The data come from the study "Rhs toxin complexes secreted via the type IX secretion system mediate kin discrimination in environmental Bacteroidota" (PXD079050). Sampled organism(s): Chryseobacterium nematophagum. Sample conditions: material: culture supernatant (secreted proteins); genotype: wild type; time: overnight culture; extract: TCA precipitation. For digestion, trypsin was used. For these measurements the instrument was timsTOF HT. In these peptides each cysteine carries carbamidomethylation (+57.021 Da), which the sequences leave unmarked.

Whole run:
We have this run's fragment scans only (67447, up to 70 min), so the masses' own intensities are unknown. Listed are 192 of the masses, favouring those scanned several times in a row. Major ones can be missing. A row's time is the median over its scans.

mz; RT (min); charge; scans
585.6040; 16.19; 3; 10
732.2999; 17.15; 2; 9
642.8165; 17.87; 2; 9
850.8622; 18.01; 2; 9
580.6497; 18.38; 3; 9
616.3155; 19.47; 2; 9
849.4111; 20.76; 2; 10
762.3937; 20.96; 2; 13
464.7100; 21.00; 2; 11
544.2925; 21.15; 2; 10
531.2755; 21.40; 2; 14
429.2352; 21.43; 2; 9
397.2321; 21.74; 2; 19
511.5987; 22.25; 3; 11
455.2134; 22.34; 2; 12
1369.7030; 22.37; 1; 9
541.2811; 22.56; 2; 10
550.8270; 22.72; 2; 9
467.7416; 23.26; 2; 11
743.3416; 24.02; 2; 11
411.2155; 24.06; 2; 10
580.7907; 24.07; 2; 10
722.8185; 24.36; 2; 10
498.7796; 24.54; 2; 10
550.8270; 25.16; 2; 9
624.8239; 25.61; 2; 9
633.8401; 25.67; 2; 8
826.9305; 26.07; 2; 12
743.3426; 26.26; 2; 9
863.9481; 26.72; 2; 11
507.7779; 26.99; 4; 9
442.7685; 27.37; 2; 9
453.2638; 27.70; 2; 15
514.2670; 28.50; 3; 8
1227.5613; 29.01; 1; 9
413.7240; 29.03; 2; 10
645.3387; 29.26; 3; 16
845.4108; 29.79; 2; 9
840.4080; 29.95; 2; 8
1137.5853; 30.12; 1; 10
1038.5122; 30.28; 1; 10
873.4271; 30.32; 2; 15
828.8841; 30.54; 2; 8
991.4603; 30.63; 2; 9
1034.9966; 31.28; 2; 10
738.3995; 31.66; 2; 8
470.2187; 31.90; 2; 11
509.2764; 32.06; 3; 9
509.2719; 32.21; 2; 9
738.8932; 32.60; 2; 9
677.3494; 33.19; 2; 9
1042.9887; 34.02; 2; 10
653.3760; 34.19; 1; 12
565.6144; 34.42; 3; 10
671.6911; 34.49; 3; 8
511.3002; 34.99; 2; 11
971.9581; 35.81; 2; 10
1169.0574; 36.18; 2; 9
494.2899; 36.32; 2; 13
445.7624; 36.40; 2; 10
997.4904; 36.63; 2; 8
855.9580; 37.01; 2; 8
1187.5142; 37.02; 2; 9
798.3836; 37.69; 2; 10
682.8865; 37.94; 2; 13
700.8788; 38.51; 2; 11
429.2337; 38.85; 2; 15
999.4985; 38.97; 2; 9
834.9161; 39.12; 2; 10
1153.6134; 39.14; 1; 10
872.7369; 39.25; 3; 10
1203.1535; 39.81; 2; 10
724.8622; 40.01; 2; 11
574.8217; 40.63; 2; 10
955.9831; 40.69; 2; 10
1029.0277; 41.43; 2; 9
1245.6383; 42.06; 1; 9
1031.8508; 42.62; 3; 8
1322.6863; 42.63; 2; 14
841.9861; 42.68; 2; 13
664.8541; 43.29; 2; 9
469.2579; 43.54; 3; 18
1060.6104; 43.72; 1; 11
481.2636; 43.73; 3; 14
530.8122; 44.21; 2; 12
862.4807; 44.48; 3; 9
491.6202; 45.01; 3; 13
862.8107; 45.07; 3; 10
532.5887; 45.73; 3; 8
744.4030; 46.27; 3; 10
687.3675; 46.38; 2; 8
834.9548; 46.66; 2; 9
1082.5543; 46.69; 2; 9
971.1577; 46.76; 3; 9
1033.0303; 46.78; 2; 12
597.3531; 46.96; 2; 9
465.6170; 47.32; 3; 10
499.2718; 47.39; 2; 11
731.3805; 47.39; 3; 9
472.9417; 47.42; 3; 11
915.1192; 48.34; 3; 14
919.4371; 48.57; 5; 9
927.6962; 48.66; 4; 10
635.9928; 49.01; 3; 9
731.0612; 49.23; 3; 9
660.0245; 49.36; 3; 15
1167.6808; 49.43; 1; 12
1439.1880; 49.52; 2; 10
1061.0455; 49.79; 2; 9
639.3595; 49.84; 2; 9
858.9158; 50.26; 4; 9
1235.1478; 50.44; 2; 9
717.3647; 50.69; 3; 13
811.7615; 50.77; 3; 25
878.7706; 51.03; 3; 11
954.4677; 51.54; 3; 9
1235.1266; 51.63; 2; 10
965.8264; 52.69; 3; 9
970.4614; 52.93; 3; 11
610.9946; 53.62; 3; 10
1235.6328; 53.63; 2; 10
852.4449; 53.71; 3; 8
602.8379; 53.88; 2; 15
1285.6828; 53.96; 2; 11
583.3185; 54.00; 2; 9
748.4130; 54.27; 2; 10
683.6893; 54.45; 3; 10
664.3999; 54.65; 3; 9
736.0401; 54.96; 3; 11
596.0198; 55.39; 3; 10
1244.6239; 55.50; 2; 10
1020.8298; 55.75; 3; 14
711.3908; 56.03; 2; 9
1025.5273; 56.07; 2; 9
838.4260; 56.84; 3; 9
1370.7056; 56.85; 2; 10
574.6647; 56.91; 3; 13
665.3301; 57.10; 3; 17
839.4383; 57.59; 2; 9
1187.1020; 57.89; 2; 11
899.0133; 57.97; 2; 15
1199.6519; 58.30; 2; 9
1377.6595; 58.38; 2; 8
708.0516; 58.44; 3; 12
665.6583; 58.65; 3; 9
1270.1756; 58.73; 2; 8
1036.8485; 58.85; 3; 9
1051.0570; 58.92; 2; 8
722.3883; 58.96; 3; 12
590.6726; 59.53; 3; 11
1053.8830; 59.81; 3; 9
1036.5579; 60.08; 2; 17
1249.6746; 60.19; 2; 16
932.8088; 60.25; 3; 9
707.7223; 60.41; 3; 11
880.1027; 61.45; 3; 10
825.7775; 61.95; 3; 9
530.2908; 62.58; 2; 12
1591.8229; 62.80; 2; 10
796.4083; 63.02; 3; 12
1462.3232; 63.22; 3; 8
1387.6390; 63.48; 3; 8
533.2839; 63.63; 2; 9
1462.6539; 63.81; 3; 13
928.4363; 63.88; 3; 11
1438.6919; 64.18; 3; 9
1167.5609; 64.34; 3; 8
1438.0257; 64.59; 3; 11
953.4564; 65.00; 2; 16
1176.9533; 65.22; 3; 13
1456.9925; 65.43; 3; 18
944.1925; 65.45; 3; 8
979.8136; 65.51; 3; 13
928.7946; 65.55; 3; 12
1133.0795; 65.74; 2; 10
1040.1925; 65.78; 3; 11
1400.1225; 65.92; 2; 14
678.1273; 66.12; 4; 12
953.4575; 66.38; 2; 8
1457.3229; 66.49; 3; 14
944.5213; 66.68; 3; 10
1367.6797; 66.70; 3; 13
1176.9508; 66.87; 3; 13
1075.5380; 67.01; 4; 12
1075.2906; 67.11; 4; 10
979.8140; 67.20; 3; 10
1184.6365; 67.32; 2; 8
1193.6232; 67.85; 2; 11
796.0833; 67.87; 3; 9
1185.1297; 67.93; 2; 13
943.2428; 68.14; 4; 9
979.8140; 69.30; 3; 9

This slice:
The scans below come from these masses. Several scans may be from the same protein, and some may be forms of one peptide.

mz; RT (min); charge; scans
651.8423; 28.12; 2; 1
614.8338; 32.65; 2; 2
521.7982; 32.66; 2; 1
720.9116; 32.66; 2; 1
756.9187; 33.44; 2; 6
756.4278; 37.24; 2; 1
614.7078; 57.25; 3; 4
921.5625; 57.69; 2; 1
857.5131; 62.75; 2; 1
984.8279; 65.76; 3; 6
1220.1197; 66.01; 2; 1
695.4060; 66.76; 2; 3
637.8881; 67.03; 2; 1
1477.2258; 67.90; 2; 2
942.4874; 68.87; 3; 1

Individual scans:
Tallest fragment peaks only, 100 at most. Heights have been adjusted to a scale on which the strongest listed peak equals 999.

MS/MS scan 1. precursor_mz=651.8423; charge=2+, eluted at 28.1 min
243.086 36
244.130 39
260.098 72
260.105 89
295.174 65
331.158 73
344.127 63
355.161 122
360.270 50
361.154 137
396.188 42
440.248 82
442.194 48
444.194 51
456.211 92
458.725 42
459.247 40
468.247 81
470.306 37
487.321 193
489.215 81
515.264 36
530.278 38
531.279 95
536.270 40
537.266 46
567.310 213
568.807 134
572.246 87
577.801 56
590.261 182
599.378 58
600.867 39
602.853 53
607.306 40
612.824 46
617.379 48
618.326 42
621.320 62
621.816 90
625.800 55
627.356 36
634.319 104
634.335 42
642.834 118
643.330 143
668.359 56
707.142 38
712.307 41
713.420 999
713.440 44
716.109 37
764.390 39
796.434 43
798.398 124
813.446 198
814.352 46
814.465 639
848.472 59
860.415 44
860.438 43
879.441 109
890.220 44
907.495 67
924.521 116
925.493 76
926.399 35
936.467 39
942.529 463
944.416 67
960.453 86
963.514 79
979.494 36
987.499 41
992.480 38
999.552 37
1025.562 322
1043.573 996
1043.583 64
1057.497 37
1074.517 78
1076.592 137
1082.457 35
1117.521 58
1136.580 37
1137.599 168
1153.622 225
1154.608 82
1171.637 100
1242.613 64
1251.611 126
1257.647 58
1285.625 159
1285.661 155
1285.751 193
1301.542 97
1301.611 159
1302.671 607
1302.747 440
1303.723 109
Proposed sequence: MQTQTPEQIVK (near certain, 99%)
From: MACPF domain-containing protein (D1632_02700, A0A3M7LDU7)
Assignments:
* 487.321 = y4
* 713.420 = y6
* 814.465 = y7
* 942.529 = y8
* 1043.573 = y9
* 1171.637 = y10
* 260.105 = b2
* 361.154 = b3
* 489.215 = b4
* 590.261 = b5
* 944.416 = b8
* 1057.497 = b9
* 924.521 = y8-18
* 925.493 = y8-17
* 1025.562 = y9-18
* 1153.622 = y10-18
* 1154.608 = y10-17
* 577.801 = y10-17^2+
* 344.127 = b3-17
* 572.246 = b5-18
* 926.399 = b8-18
* 642.834 = prec-18^2+
* 643.330 = prec-17^2+
* 1302.671 = prec
* 331.158 = internal TQT
* 355.161 = internal PEQ
* 456.211 = internal QTPE
* 468.247 = internal PEQI
* 567.310 = internal PEQIV

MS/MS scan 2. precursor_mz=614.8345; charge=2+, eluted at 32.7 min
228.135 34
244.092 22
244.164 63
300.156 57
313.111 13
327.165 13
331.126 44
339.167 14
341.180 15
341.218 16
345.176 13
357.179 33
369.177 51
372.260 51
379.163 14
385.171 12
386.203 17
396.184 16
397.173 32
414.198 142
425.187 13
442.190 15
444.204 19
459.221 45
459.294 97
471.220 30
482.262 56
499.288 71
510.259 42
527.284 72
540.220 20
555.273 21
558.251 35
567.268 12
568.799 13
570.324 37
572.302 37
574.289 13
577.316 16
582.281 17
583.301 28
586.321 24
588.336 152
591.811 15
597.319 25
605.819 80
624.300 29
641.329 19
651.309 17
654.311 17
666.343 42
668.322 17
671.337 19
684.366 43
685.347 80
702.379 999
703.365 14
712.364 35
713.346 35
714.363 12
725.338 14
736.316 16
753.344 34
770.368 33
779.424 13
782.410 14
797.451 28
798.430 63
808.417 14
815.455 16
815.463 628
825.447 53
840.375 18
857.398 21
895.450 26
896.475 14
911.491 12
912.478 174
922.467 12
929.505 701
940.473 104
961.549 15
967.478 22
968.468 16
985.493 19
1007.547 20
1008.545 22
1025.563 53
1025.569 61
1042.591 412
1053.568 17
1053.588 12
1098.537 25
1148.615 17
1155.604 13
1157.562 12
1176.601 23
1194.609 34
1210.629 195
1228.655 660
Proposed sequence: GELNINESKPK (near certain, 99%)
From: MACPF domain-containing protein (D1632_02700, A0A3M7LDU7)
Assignments:
* 244.164 = y2
* 372.260 = y3
* 459.294 = y4
* 588.336 = y5
* 702.379 = y6
* 815.463 = y7
* 929.505 = y8
* 1042.591 = y9
* 586.321 = y10^2+
* 300.156 = b3
* 414.198 = b4
* 527.284 = b5
* 641.329 = b6
* 770.368 = b7
* 857.398 = b8
* 985.493 = b9
* 570.324 = y5-18
* 684.366 = y6-18
* 685.347 = y6-17
* 797.451 = y7-18
* 798.430 = y7-17
* 911.491 = y8-18
* 912.478 = y8-17
* 1025.563 = y9-17
* 577.316 = y10-18^2+
* 396.184 = b4-18
* 397.173 = b4-17
* 510.259 = b5-17
* 624.300 = b6-17
* 753.344 = b7-17
* 840.375 = b8-17
* 967.478 = b9-18
* 968.468 = b9-17
* 386.203 = a4
* 499.288 = a5
* 605.819 = prec-18^2+
* 1228.655 = prec
* 228.135 = internal LN
* 244.092 = internal NE
* 327.165 = internal ESK-18
* 331.126 = internal NES
* 339.167 = internal ELN-18
* 341.218 = internal LNI
* 345.176 = internal ESK
* 357.179 = internal ELN
* 459.221 = internal NESK
* 471.220 = internal NINE

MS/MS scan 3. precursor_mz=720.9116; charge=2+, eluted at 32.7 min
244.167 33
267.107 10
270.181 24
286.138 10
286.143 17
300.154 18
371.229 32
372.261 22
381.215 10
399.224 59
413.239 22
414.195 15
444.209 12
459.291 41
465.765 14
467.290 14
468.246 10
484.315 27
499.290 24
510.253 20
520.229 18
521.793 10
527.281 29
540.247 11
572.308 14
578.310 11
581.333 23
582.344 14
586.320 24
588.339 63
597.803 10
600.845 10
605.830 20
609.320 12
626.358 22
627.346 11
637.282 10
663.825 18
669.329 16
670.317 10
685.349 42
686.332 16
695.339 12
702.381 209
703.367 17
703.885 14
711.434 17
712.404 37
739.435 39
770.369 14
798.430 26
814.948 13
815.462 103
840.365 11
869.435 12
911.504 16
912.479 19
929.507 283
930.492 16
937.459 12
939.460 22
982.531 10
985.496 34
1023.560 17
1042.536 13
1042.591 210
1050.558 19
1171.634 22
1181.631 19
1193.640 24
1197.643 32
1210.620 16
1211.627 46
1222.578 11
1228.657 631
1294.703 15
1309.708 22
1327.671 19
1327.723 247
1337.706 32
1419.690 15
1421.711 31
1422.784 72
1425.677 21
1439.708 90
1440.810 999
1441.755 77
Against scan 2, this peptide measures about 212.15 Da heavier. Recurring here: scan 2's y3, y4, y5, y6, y7, y8, y9 and y10^2+. Shifted by that mass: scan 2's b4 to 626.358 (b6 here), b5 to 739.435 (b7 here), b7 to 982.531 (b9 here), b9 to 1197.643 (b11 here).
Proposed sequence: LVGELNINESKPK (near certain, 99%)
From: MACPF domain-containing protein (D1632_02700, A0A3M7LDU7)
Assignments:
* 244.167 = y2
* 372.261 = y3
* 459.291 = y4
* 588.339 = y5
* 702.381 = y6
* 815.462 = y7
* 929.507 = y8
* 1042.591 = y9
* 521.793 = y9^2+
* 1171.634 = y10
* 586.320 = y10^2+
* 1228.657 = y11
* 1327.723 = y12
* 270.181 = b3
* 399.224 = b4
* 626.358 = b6
* 739.435 = b7
* 982.531 = b9
* 1197.643 = b11
* 1294.703 = b12
* 685.349 = y6-17
* 798.430 = y7-17
* 911.504 = y8-18
* 912.479 = y8-17
* 1211.627 = y11-17
* 605.830 = y11-18^2+
* 1309.708 = y12-18
* 381.215 = b4-18
* 609.320 = b6-17
* 371.229 = a4
* 712.404 = prec-17^2+
* 1440.810 = prec
* 286.143 = internal VGE
* 300.154 = internal GEL
* 444.209 = internal INES

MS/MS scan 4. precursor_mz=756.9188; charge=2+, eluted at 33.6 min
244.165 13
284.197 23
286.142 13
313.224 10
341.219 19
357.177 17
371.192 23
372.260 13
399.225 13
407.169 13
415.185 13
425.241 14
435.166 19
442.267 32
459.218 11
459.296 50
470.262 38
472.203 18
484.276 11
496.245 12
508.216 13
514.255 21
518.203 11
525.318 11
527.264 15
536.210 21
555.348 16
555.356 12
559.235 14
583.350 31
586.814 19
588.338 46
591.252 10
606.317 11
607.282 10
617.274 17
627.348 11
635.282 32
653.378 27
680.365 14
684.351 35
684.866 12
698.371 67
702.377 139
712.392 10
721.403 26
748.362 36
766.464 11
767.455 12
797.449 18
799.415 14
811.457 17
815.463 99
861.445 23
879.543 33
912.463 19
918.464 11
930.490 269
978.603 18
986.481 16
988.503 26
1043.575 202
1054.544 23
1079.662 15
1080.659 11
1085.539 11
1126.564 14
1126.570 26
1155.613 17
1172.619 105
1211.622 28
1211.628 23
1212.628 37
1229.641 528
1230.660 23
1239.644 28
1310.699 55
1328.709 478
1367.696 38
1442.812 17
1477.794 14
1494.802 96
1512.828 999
Compared with scan 3, this peptide measures about 72.01 Da heavier. Recurring here: scan 3's y2, y3, y4, y5, y6 and y7. Shifted by that mass: that scan's b6 to 698.371 (b7 here), b7 to 811.457 (b8 here), b9 to 1054.544 (b10 here).
Proposed sequence: ALVGELN[Deamidated]INESKPK (near certain, 99%)
From: MACPF domain-containing protein (D1632_02700, A0A3M7LDU7)
Assignments:
* 244.165 = y2
* 372.260 = y3
* 459.296 = y4
* 588.338 = y5
* 702.377 = y6
* 815.463 = y7
* 930.490 = y8
* 1043.575 = y9
* 1172.619 = y10
* 586.814 = y10^2+
* 1229.641 = y11
* 1328.709 = y12
* 721.403 = y13^2+
* 284.197 = b3
* 341.219 = b4
* 470.262 = b5
* 583.350 = b6
* 698.371 = b7
* 811.457 = b8
* 1054.544 = b10
* 442.267 = y4-17
* 797.449 = y7-18
* 399.225 = y7-18^2+
* 1211.628 = y11-18
* 1212.628 = y11-17
* 606.317 = y11-18^2+
* 1310.699 = y12-18
* 712.392 = y13-18^2+
* 680.365 = b7-18
* 313.224 = a4
* 555.348 = a6
* 1512.828 = prec
* 286.142 = internal VGE
* 357.177 = internal INE
* 415.185 = internal GELN[Deamidated]
* 459.218 = internal NESK
* 472.203 = internal N[Deamidated]INE

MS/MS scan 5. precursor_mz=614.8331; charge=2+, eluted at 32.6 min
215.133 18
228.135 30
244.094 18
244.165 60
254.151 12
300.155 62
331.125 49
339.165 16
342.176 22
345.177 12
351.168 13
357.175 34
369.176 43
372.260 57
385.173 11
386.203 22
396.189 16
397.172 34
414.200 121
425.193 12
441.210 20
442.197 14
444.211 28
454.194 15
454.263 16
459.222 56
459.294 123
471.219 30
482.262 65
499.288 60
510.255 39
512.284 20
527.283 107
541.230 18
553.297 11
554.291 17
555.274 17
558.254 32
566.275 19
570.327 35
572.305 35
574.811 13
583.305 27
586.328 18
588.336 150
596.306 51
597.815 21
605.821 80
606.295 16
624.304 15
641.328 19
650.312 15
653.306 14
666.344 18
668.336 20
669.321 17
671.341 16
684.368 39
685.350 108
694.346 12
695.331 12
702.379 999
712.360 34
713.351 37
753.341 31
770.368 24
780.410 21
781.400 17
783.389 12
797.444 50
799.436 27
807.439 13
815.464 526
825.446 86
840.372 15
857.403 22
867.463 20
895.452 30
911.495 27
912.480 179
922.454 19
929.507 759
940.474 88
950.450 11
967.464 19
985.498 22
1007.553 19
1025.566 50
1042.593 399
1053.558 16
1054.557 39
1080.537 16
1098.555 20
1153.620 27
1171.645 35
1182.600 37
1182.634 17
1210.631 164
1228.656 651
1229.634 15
The same precursor as scan 2 and at about the same time. Shared peaks include scan 2's y3, y4, y5, y6, y7, y8, y9 and y10^2+.
Proposed sequence: GELNINESKPK (near certain, 99%)
From: MACPF domain-containing protein (D1632_02700, A0A3M7LDU7)
Assignments:
* 244.165 = y2
* 372.260 = y3
* 459.294 = y4
* 588.336 = y5
* 702.379 = y6
* 815.464 = y7
* 929.507 = y8
* 1042.593 = y9
* 1171.645 = y10
* 586.328 = y10^2+
* 300.155 = b3
* 414.200 = b4
* 527.283 = b5
* 641.328 = b6
* 770.368 = b7
* 857.403 = b8
* 985.498 = b9
* 570.327 = y5-18
* 684.368 = y6-18
* 685.350 = y6-17
* 797.444 = y7-18
* 911.495 = y8-18
* 912.480 = y8-17
* 1025.566 = y9-17
* 1153.620 = y10-18
* 396.189 = b4-18
* 397.172 = b4-17
* 510.255 = b5-17
* 624.304 = b6-17
* 753.341 = b7-17
* 840.372 = b8-17
* 386.203 = a4
* 499.288 = a5
* 605.821 = prec-18^2+
* 1228.656 = prec
* 228.135 = internal LN
* 244.094 = internal NE
* 331.125 = internal NES
* 339.165 = internal ELN-18
* 342.176 = internal NIN
* 345.177 = internal ESK
* 357.175 = internal ELN
* 444.211 = internal INES
* 459.222 = internal NESK
* 471.219 = internal NINE

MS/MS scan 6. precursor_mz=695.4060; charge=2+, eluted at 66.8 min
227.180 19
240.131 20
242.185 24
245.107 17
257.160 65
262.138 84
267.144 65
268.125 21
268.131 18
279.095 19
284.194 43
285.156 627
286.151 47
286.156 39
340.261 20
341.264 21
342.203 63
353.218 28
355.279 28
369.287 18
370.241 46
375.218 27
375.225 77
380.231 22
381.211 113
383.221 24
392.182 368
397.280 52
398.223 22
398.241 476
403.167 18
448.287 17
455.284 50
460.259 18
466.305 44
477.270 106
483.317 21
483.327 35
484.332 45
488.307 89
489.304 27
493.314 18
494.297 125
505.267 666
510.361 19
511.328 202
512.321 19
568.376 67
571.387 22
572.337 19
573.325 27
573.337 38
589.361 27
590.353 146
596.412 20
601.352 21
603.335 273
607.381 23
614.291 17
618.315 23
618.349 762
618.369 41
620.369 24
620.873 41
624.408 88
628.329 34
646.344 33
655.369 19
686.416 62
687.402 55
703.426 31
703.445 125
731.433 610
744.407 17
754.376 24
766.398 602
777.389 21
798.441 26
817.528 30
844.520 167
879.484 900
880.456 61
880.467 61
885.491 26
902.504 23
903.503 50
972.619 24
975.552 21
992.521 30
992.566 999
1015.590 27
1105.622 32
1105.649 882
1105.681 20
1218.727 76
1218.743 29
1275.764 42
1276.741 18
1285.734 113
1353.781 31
Proposed sequence: NGLLIIYDLIKD (near certain, 99%)
From: MACPF domain-containing protein (D1632_02700, A0A3M7LDU7)
Assignments:
* 262.138 = y2
* 375.225 = y3
* 488.307 = y4
* 603.335 = y5
* 766.398 = y6
* 879.484 = y7
* 992.566 = y8
* 1105.649 = y9
* 1218.727 = y10
* 1275.764 = y11
* 285.156 = b3
* 398.241 = b4
* 511.328 = b5
* 624.408 = b6
* 902.504 = b8
* 1015.590 = b9
* 975.552 = y8-17
* 601.352 = y10-17^2+
* 267.144 = b3-18
* 268.131 = b3-17
* 380.231 = b4-18
* 381.211 = b4-17
* 493.314 = b5-18
* 494.297 = b5-17
* 607.381 = b6-17
* 620.369 = b11-17^2+
* 257.160 = a3
* 483.327 = a5
* 596.412 = a6
* 242.185 = internal IK
* 340.261 = internal LLI
* 342.203 = internal DLI
* 392.182 = internal IYD
* 397.280 = internal GLLI
* 505.267 = internal IIYD

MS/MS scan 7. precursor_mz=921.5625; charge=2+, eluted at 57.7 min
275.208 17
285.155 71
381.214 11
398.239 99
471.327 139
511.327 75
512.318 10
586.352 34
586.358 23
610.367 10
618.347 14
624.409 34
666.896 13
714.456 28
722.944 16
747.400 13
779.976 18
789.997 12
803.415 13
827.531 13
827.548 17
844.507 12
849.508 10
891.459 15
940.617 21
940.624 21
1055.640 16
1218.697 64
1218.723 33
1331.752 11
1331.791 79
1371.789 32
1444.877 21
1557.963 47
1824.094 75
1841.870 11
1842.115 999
Compared with scan 6, this peptide measures about 452.31 Da heavier. Shared peaks include scan 6's b3, b4, b5 and b6. Moved by the same mass: scan 6's y2 to 714.456 (y6 here), y3 to 827.531 (y7 here), y4 to 940.617 (y8 here), y5 to 1055.640 (y9 here), y6 to 1218.697 (y10 here).
Proposed sequence: NGLLIIYDLIKDPVKK (near certain, 99%)
From: MACPF domain-containing protein (D1632_02700, A0A3M7LDU7)
Assignments:
* 275.208 = y2
* 471.327 = y4
* 586.358 = y5
* 714.456 = y6
* 827.531 = y7
* 940.617 = y8
* 1055.640 = y9
* 1218.697 = y10
* 1331.791 = y11
* 1444.877 = y12
* 722.944 = y12^2+
* 1557.963 = y13
* 285.155 = b3
* 398.239 = b4
* 511.327 = b5
* 624.409 = b6
* 1371.789 = b12
* 381.214 = b4-17
* 1842.115 = prec

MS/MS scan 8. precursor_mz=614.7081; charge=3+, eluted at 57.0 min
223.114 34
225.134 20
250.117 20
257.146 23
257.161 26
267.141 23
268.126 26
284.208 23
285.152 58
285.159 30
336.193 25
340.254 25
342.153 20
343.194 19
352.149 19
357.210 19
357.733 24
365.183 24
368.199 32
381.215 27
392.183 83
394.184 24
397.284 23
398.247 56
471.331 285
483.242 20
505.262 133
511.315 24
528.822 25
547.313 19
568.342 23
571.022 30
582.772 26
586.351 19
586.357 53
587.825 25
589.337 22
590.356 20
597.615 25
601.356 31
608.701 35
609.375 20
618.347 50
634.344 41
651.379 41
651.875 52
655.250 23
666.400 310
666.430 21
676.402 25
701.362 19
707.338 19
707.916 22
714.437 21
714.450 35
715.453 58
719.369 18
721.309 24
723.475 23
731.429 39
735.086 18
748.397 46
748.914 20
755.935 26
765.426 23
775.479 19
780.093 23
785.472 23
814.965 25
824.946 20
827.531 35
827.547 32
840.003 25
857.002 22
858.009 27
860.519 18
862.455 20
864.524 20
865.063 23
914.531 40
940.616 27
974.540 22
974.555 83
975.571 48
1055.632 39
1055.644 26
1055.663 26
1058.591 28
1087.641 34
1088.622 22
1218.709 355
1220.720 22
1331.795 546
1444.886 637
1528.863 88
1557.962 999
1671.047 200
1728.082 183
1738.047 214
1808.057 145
The same neutral mass as scan 7, in a different charge state. Shared peaks include that scan's y6, y7, y8, y9, y10, y11, y12 and y13.
Proposed sequence: NGLLIIYDLIKDPVKK (near certain, 99%)
From: MACPF domain-containing protein (D1632_02700, A0A3M7LDU7)
Assignments:
* 471.331 = y4
* 586.357 = y5
* 714.450 = y6
* 357.733 = y6^2+
* 827.531 = y7
* 940.616 = y8
* 1055.644 = y9
* 1218.709 = y10
* 1331.795 = y11
* 666.400 = y11^2+
* 1444.886 = y12
* 1557.962 = y13
* 1671.047 = y14
* 1728.082 = y15
* 864.524 = y15^2+
* 285.159 = b3
* 398.247 = b4
* 511.315 = b5
* 568.342 = y5-18
* 601.356 = y10-17^2+
* 714.437 = y12-17^2+
* 267.141 = b3-18
* 268.126 = b3-17
* 381.215 = b4-17
* 840.003 = b15-17^2+
* 257.161 = a3
* 608.701 = prec-18^3+
* 357.210 = internal IKD
* 392.183 = internal IYD
* 397.284 = internal GLLI
* 505.262 = internal IIYD

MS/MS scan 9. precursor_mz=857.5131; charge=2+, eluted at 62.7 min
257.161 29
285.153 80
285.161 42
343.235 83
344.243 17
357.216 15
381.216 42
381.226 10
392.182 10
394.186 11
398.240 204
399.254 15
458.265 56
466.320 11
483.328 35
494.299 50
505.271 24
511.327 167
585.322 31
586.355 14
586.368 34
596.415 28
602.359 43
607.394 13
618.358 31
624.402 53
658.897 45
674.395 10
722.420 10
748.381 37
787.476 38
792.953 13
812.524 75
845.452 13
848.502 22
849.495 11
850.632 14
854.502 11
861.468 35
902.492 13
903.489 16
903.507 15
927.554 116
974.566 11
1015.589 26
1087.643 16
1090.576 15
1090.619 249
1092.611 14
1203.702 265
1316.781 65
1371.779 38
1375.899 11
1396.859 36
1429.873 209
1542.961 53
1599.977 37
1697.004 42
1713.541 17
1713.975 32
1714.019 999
Compared with scan 8, the neutral mass is about 128.09 Da lighter. Recurring here: scan 8's b3, b4 and b5. Shifted by that mass: scan 8's y4 to 343.235 (y3 here), y5 to 458.265 (y4 here), y6 to 586.355 (y5 here), y8 to 812.524 (y7 here), y9 to 927.554 (y8 here).
Proposed sequence: NGLLIIYDLIKDPVK (near certain, 99%)
From: MACPF domain-containing protein (D1632_02700, A0A3M7LDU7)
Assignments:
* 343.235 = y3
* 458.265 = y4
* 586.355 = y5
* 812.524 = y7
* 927.554 = y8
* 1090.619 = y9
* 1203.702 = y10
* 602.359 = y10^2+
* 1316.781 = y11
* 658.897 = y11^2+
* 1429.873 = y12
* 1542.961 = y13
* 1599.977 = y14
* 285.153 = b3
* 398.240 = b4
* 511.327 = b5
* 624.402 = b6
* 787.476 = b7
* 902.492 = b8
* 1015.589 = b9
* 1371.779 = b12
* 381.216 = b4-17
* 494.299 = b5-17
* 257.161 = a3
* 483.328 = a5
* 596.415 = a6
* 848.502 = prec-18^2+
* 1714.019 = prec
* 357.216 = internal IKD
* 392.182 = internal IYD

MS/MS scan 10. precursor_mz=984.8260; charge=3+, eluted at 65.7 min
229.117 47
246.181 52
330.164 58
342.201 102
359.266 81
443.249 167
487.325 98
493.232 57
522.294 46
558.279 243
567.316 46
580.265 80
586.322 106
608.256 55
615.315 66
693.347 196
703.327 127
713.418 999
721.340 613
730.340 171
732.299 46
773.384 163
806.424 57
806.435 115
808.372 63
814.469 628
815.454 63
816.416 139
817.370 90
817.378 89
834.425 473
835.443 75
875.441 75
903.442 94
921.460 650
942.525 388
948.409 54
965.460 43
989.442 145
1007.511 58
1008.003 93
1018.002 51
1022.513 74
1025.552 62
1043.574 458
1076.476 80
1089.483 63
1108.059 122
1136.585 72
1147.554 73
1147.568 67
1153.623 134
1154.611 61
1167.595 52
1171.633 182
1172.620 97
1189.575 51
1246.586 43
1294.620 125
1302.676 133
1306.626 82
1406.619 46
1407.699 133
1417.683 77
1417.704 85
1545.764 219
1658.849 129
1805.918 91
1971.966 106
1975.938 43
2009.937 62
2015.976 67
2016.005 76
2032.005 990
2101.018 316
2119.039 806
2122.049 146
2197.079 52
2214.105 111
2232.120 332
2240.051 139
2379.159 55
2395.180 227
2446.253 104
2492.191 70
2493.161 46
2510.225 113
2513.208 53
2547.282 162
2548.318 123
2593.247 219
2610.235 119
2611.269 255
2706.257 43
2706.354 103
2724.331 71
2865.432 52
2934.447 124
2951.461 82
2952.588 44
Relative to scan 1, this peptide measures about 1649.79 Da heavier. Shared peaks include that scan's y4, y6, y7, y8, y9 and y10. Moved by the same mass: scan 1's b5 to 2240.051 (b19 here).
Proposed sequence: DILTDYLSPEFIQDMQTQTPEQIVK (near certain, 99%)
From: MACPF domain-containing protein (D1632_02700, A0A3M7LDU7)
Assignments:
* 246.181 = y2
* 359.266 = y3
* 487.325 = y4
* 713.418 = y6
* 814.469 = y7
* 942.525 = y8
* 1043.574 = y9
* 522.294 = y9^2+
* 1171.633 = y10
* 586.322 = y10^2+
* 1302.676 = y11
* 1417.704 = y12
* 1545.764 = y13
* 773.384 = y13^2+
* 1658.849 = y14
* 1805.918 = y15
* 2032.005 = y17
* 2119.039 = y18
* 2232.120 = y19
* 2395.180 = y20
* 2510.225 = y21
* 2611.269 = y22
* 2724.331 = y23
* 229.117 = b2
* 342.201 = b3
* 443.249 = b4
* 558.279 = b5
* 721.340 = b6
* 834.425 = b7
* 921.460 = b8
* 1147.554 = b10
* 1294.620 = b11
* 1407.699 = b12
* 2240.051 = b19
* 1025.552 = y9-18
* 1153.623 = y10-18
* 1154.611 = y10-17
* 1007.511 = y17-18^2+
* 1008.003 = y17-17^2+
* 2101.018 = y18-18
* 2214.105 = y19-18
* 1108.059 = y19-17^2+
* 1189.575 = y20-17^2+
* 2492.191 = y21-18
* 2493.161 = y21-17
* 2593.247 = y22-18
* 2706.354 = y23-18
* 703.327 = b6-18
* 816.416 = b7-18
* 693.347 = a6
* 806.435 = a7
* 330.164 = internal LTD
* 493.232 = internal LTDY
* 567.316 = internal PEQIV
* 615.315 = internal PEFIQ
* 730.340 = internal PEFIQD

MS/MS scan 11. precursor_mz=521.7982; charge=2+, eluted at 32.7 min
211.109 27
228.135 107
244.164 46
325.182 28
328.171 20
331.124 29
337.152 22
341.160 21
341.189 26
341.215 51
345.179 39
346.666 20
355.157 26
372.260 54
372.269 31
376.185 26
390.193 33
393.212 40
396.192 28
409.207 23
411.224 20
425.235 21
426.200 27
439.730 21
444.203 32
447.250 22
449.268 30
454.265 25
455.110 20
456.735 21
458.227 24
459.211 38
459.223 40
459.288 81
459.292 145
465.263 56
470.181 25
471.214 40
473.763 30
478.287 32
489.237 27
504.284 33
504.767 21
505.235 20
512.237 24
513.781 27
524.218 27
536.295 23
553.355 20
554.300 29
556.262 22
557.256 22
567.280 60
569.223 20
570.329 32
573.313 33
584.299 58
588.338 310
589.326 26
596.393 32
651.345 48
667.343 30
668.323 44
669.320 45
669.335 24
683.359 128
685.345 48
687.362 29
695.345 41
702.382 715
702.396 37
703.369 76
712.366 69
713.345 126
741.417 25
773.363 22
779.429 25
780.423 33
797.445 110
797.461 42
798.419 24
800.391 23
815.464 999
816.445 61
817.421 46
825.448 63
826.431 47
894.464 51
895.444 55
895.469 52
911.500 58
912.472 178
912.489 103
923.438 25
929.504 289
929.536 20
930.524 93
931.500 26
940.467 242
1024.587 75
Against scan 5, this peptide measures about 186.07 Da lighter. Shared peaks include that scan's y2, y3, y4, y5, y6, y7 and y8. Shifted by that mass: scan 5's b4 to 228.135 (b2 here), b5 to 341.215 (b3 here), b7 to 584.299 (b5 here).
Proposed sequence: LNINESKPK (near certain, 99%)
From: MACPF domain-containing protein (D1632_02700, A0A3M7LDU7)
Assignments:
* 244.164 = y2
* 372.260 = y3
* 459.292 = y4
* 588.338 = y5
* 702.382 = y6
* 815.464 = y7
* 929.504 = y8
* 465.263 = y8^2+
* 228.135 = b2
* 341.215 = b3
* 584.299 = b5
* 570.329 = y5-18
* 685.345 = y6-17
* 797.445 = y7-18
* 911.500 = y8-18
* 912.472 = y8-17
* 456.735 = y8-17^2+
* 211.109 = b2-17
* 567.280 = b5-17
* 331.124 = internal NES
* 345.179 = internal ESK

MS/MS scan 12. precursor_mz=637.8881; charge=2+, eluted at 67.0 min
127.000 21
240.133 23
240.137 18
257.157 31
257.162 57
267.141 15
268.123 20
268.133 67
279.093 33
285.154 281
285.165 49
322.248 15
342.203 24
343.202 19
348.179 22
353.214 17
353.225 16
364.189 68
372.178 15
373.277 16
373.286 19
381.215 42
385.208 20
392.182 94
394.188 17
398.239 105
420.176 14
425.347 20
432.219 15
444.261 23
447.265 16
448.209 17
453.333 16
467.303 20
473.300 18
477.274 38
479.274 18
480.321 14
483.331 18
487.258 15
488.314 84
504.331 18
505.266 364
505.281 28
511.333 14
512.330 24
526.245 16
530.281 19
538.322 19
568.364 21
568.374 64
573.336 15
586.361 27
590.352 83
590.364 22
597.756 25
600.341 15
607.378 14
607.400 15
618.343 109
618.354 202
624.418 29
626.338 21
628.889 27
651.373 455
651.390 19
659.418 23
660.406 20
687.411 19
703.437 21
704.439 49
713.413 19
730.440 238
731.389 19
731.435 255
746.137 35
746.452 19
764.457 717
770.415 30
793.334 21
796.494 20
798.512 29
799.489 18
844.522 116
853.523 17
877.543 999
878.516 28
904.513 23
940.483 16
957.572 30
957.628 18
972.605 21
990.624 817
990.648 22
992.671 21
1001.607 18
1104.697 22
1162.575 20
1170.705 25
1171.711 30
Against scan 6, the neutral mass is about 115.04 Da lighter. The peaks in common include that scan's b3, b4, b5 and b6. Moved by the same mass: that scan's y4 to 373.277 (y3 here), y6 to 651.373 (y5 here), y7 to 764.457 (y6 here), y8 to 877.543 (y7 here), y9 to 990.624 (y8 here).
Proposed sequence: NGLLIIYDLIK (near certain, 99%)
From: MACPF domain-containing protein (D1632_02700, A0A3M7LDU7)
Assignments:
* 373.277 = y3
* 488.314 = y4
* 651.373 = y5
* 764.457 = y6
* 877.543 = y7
* 990.624 = y8
* 285.154 = b3
* 398.239 = b4
* 511.333 = b5
* 624.418 = b6
* 746.452 = y6-18
* 972.605 = y8-18
* 267.141 = b3-18
* 268.133 = b3-17
* 381.215 = b4-17
* 607.378 = b6-17
* 257.162 = a3
* 483.331 = a5
* 628.889 = prec-18^2+
* 342.203 = internal DLI
* 392.182 = internal IYD
* 505.266 = internal IIYD

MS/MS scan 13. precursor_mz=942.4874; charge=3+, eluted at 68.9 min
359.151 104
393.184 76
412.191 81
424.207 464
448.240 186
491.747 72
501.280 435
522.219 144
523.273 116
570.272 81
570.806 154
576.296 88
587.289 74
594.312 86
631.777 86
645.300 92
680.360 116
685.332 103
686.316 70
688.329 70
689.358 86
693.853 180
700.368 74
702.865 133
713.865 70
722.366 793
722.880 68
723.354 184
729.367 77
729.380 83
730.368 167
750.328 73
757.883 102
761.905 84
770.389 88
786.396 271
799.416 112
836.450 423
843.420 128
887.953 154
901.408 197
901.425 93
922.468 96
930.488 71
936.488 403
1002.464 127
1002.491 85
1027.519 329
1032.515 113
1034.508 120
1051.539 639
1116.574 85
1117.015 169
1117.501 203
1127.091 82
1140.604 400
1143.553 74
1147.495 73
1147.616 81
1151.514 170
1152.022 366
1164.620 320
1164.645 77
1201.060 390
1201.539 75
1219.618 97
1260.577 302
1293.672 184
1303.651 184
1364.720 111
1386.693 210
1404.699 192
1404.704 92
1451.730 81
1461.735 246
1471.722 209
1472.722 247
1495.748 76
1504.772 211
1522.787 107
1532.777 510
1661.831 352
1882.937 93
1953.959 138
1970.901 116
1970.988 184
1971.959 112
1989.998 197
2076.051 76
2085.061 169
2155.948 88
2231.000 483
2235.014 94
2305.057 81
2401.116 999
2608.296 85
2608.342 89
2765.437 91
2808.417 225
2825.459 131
Proposed sequence: NYGTHILLDIYTGAEINTLFQAETK (near certain, 99%)
From: MACPF domain-containing protein (D1632_02700, A0A3M7LDU7)
Assignments:
* 448.240 = y4
* 576.296 = y5
* 723.354 = y6
* 836.450 = y7
* 1051.539 = y9
* 1164.620 = y10
* 1293.672 = y11
* 1364.720 = y12
* 1522.787 = y14
* 761.905 = y14^2+
* 843.420 = y15^2+
* 1127.091 = y20^2+
* 686.316 = b6
* 799.416 = b7
* 1027.519 = b9
* 1140.604 = b10
* 570.806 = b10^2+
* 1303.651 = b11
* 1404.704 = b12
* 702.865 = b12^2+
* 1461.735 = b13
* 1532.777 = b14
* 1661.831 = b15
* 887.953 = b16^2+
* 1989.998 = b18
* 1034.508 = y9-17
* 1147.616 = y10-17
* 1404.699 = y13-17
* 1504.772 = y14-18
* 1386.693 = b12-18
* 693.853 = b12-18^2+
* 722.366 = b13-18^2+
* 757.883 = b14-18^2+
* 1971.959 = b18-18
* 2085.061 = b19-18
* 1116.574 = b20-18^2+
* 936.488 = prec-18^3+

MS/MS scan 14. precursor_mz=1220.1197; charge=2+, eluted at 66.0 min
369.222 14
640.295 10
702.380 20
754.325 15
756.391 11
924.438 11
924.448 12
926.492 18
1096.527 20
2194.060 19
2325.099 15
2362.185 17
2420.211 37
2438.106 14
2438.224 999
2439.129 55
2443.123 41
Proposed sequence: VFNIDIANDLDITAAVNNYSEK (toss-up, 60%) or another sequence or form (toss-up, 40%)
From: MACPF domain-containing protein (D1632_02700, A0A3M7LDU7), if the peptide is right
Assignments:
* 640.295 = y5
* 754.325 = y6
* 924.438 = y8
* 1096.527 = y10
* 702.380 = b6
* 756.391 = b7-17

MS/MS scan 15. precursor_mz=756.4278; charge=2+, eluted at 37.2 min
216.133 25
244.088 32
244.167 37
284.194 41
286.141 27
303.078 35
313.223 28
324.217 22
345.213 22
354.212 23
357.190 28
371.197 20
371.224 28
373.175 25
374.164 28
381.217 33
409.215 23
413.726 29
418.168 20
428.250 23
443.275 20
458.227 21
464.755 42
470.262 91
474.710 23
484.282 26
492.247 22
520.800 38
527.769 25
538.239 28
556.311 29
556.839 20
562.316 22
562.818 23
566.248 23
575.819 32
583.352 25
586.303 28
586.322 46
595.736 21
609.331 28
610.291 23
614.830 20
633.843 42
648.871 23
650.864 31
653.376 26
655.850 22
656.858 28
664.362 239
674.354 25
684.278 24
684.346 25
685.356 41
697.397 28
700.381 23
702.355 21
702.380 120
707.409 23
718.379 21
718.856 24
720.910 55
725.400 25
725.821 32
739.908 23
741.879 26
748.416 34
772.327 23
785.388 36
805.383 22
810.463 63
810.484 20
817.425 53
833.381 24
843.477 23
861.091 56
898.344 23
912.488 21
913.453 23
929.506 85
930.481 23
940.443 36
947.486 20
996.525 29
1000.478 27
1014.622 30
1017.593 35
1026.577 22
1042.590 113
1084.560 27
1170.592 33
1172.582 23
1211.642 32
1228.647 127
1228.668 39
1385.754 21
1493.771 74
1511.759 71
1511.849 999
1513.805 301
Relative to scan 4, this peptide measures about 0.98 Da lighter. The peaks in common include scan 4's b3, b5, b6, y2 and y6. Moved by the same mass, divided by the ion's charge: scan 4's b7 to 697.397, b8 to 810.463, y8 to 929.506, y9 to 1042.590, y10^2+ to 586.322.
Proposed sequence: ALVGELNINESKPK (near certain, 99%)
From: MACPF domain-containing protein (D1632_02700, A0A3M7LDU7)
Assignments:
* 244.167 = y2
* 702.380 = y6
* 929.506 = y8
* 1042.590 = y9
* 586.322 = y10^2+
* 1228.647 = y11
* 614.830 = y11^2+
* 664.362 = y12^2+
* 720.910 = y13^2+
* 284.194 = b3
* 470.262 = b5
* 583.352 = b6
* 697.397 = b7
* 810.463 = b8
* 685.356 = y6-17
* 912.488 = y8-17
* 1211.642 = y11-17
* 655.850 = y12-17^2+
* 674.354 = b13-18^2+
* 1511.849 = prec
* 286.141 = internal VGE

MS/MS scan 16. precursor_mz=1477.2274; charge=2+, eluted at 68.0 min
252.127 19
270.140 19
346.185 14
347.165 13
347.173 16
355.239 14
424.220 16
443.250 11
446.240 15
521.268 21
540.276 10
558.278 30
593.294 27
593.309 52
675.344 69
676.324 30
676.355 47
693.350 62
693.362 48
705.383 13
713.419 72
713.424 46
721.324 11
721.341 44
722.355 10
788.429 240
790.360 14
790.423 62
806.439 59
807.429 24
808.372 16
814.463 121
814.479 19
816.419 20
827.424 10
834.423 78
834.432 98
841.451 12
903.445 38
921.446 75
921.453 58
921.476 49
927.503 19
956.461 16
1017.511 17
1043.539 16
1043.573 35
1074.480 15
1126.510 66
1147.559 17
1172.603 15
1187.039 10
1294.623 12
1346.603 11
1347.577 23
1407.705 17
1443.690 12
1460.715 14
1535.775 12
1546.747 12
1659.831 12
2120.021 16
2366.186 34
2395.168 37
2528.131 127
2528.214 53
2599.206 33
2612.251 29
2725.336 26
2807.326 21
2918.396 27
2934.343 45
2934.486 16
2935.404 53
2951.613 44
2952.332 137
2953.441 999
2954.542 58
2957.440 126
Relative to scan 10, this peptide measures about 0.98 Da heavier. Recurring here: scan 10's b7, b8, b10, b11, b12, y6, y7 and y9. Moved by the same mass: that scan's y10 to 1172.603, y13 to 1546.747, y14 to 1659.831, y18 to 2120.021, y22 to 2612.251.
Proposed sequence: DILTDYLSPEFIQDMQ[Deamidated]TQTPEQIVK (very likely, 90%) or DILTDYLSPEFIQ[Deamidated]DMQTQTPEQIVK (long shot, 5%)
From: MACPF domain-containing protein (D1632_02700, A0A3M7LDU7)
Assignments (top candidate):
* 713.419 = y6
* 814.463 = y7
* 1043.573 = y9
* 1172.603 = y10
* 1546.747 = y13
* 1659.831 = y14
* 2120.021 = y18
* 2612.251 = y22
* 2725.336 = y23
* 443.250 = b4
* 558.278 = b5
* 721.341 = b6
* 834.423 = b7
* 921.453 = b8
* 1147.559 = b10
* 1294.623 = b11
* 1407.705 = b12
* 1535.775 = b13
* 2807.326 = b24
* 540.276 = b5-18
* 816.419 = b7-18
* 903.445 = b8-18
* 693.350 = a6
* 2953.441 = prec

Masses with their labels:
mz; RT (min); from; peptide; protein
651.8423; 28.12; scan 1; MQTQTPEQIVK; MACPF domain-containing protein (A0A3M7LDU7)
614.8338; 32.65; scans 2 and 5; GELNINESKPK; MACPF domain-containing protein (A0A3M7LDU7)
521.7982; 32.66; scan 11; LNINESKPK; MACPF domain-containing protein (A0A3M7LDU7)
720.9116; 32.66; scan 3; LVGELNINESKPK; MACPF domain-containing protein (A0A3M7LDU7)
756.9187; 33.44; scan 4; ALVGELN[Deamidated]INESKPK; MACPF domain-containing protein (A0A3M7LDU7)
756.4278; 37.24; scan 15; ALVGELNINESKPK; MACPF domain-containing protein (A0A3M7LDU7)
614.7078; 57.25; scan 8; NGLLIIYDLIKDPVKK; MACPF domain-containing protein (A0A3M7LDU7)
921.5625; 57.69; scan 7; NGLLIIYDLIKDPVKK; MACPF domain-containing protein (A0A3M7LDU7)
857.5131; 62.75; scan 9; NGLLIIYDLIKDPVK; MACPF domain-containing protein (A0A3M7LDU7)
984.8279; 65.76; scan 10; DILTDYLSPEFIQDMQTQTPEQIVK; MACPF domain-containing protein (A0A3M7LDU7)
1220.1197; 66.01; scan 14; VFNIDIANDLDITAAVNNYSEK (uncertain); MACPF domain-containing protein (A0A3M7LDU7), if the peptide is right
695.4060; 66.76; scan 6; NGLLIIYDLIKD; MACPF domain-containing protein (A0A3M7LDU7)
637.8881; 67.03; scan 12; NGLLIIYDLIK; MACPF domain-containing protein (A0A3M7LDU7)
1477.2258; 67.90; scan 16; DILTDYLSPEFIQDMQ[Deamidated]TQTPEQIVK (site uncertain); MACPF domain-containing protein (A0A3M7LDU7)
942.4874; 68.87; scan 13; NYGTHILLDIYTGAEINTLFQAETK; MACPF domain-containing protein (A0A3M7LDU7)

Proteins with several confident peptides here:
- Scans 1, 2, 3, 4, 5, 6, 7, 8, 9, 10, 11, 12, 13, 15 and 16: 11 peptides of MACPF domain-containing protein (D1632_02700, A0A3M7LDU7). These scans cover residues 169-218, 271-284 and 307-322 of its 460 residues. Scan 14 may belong here too.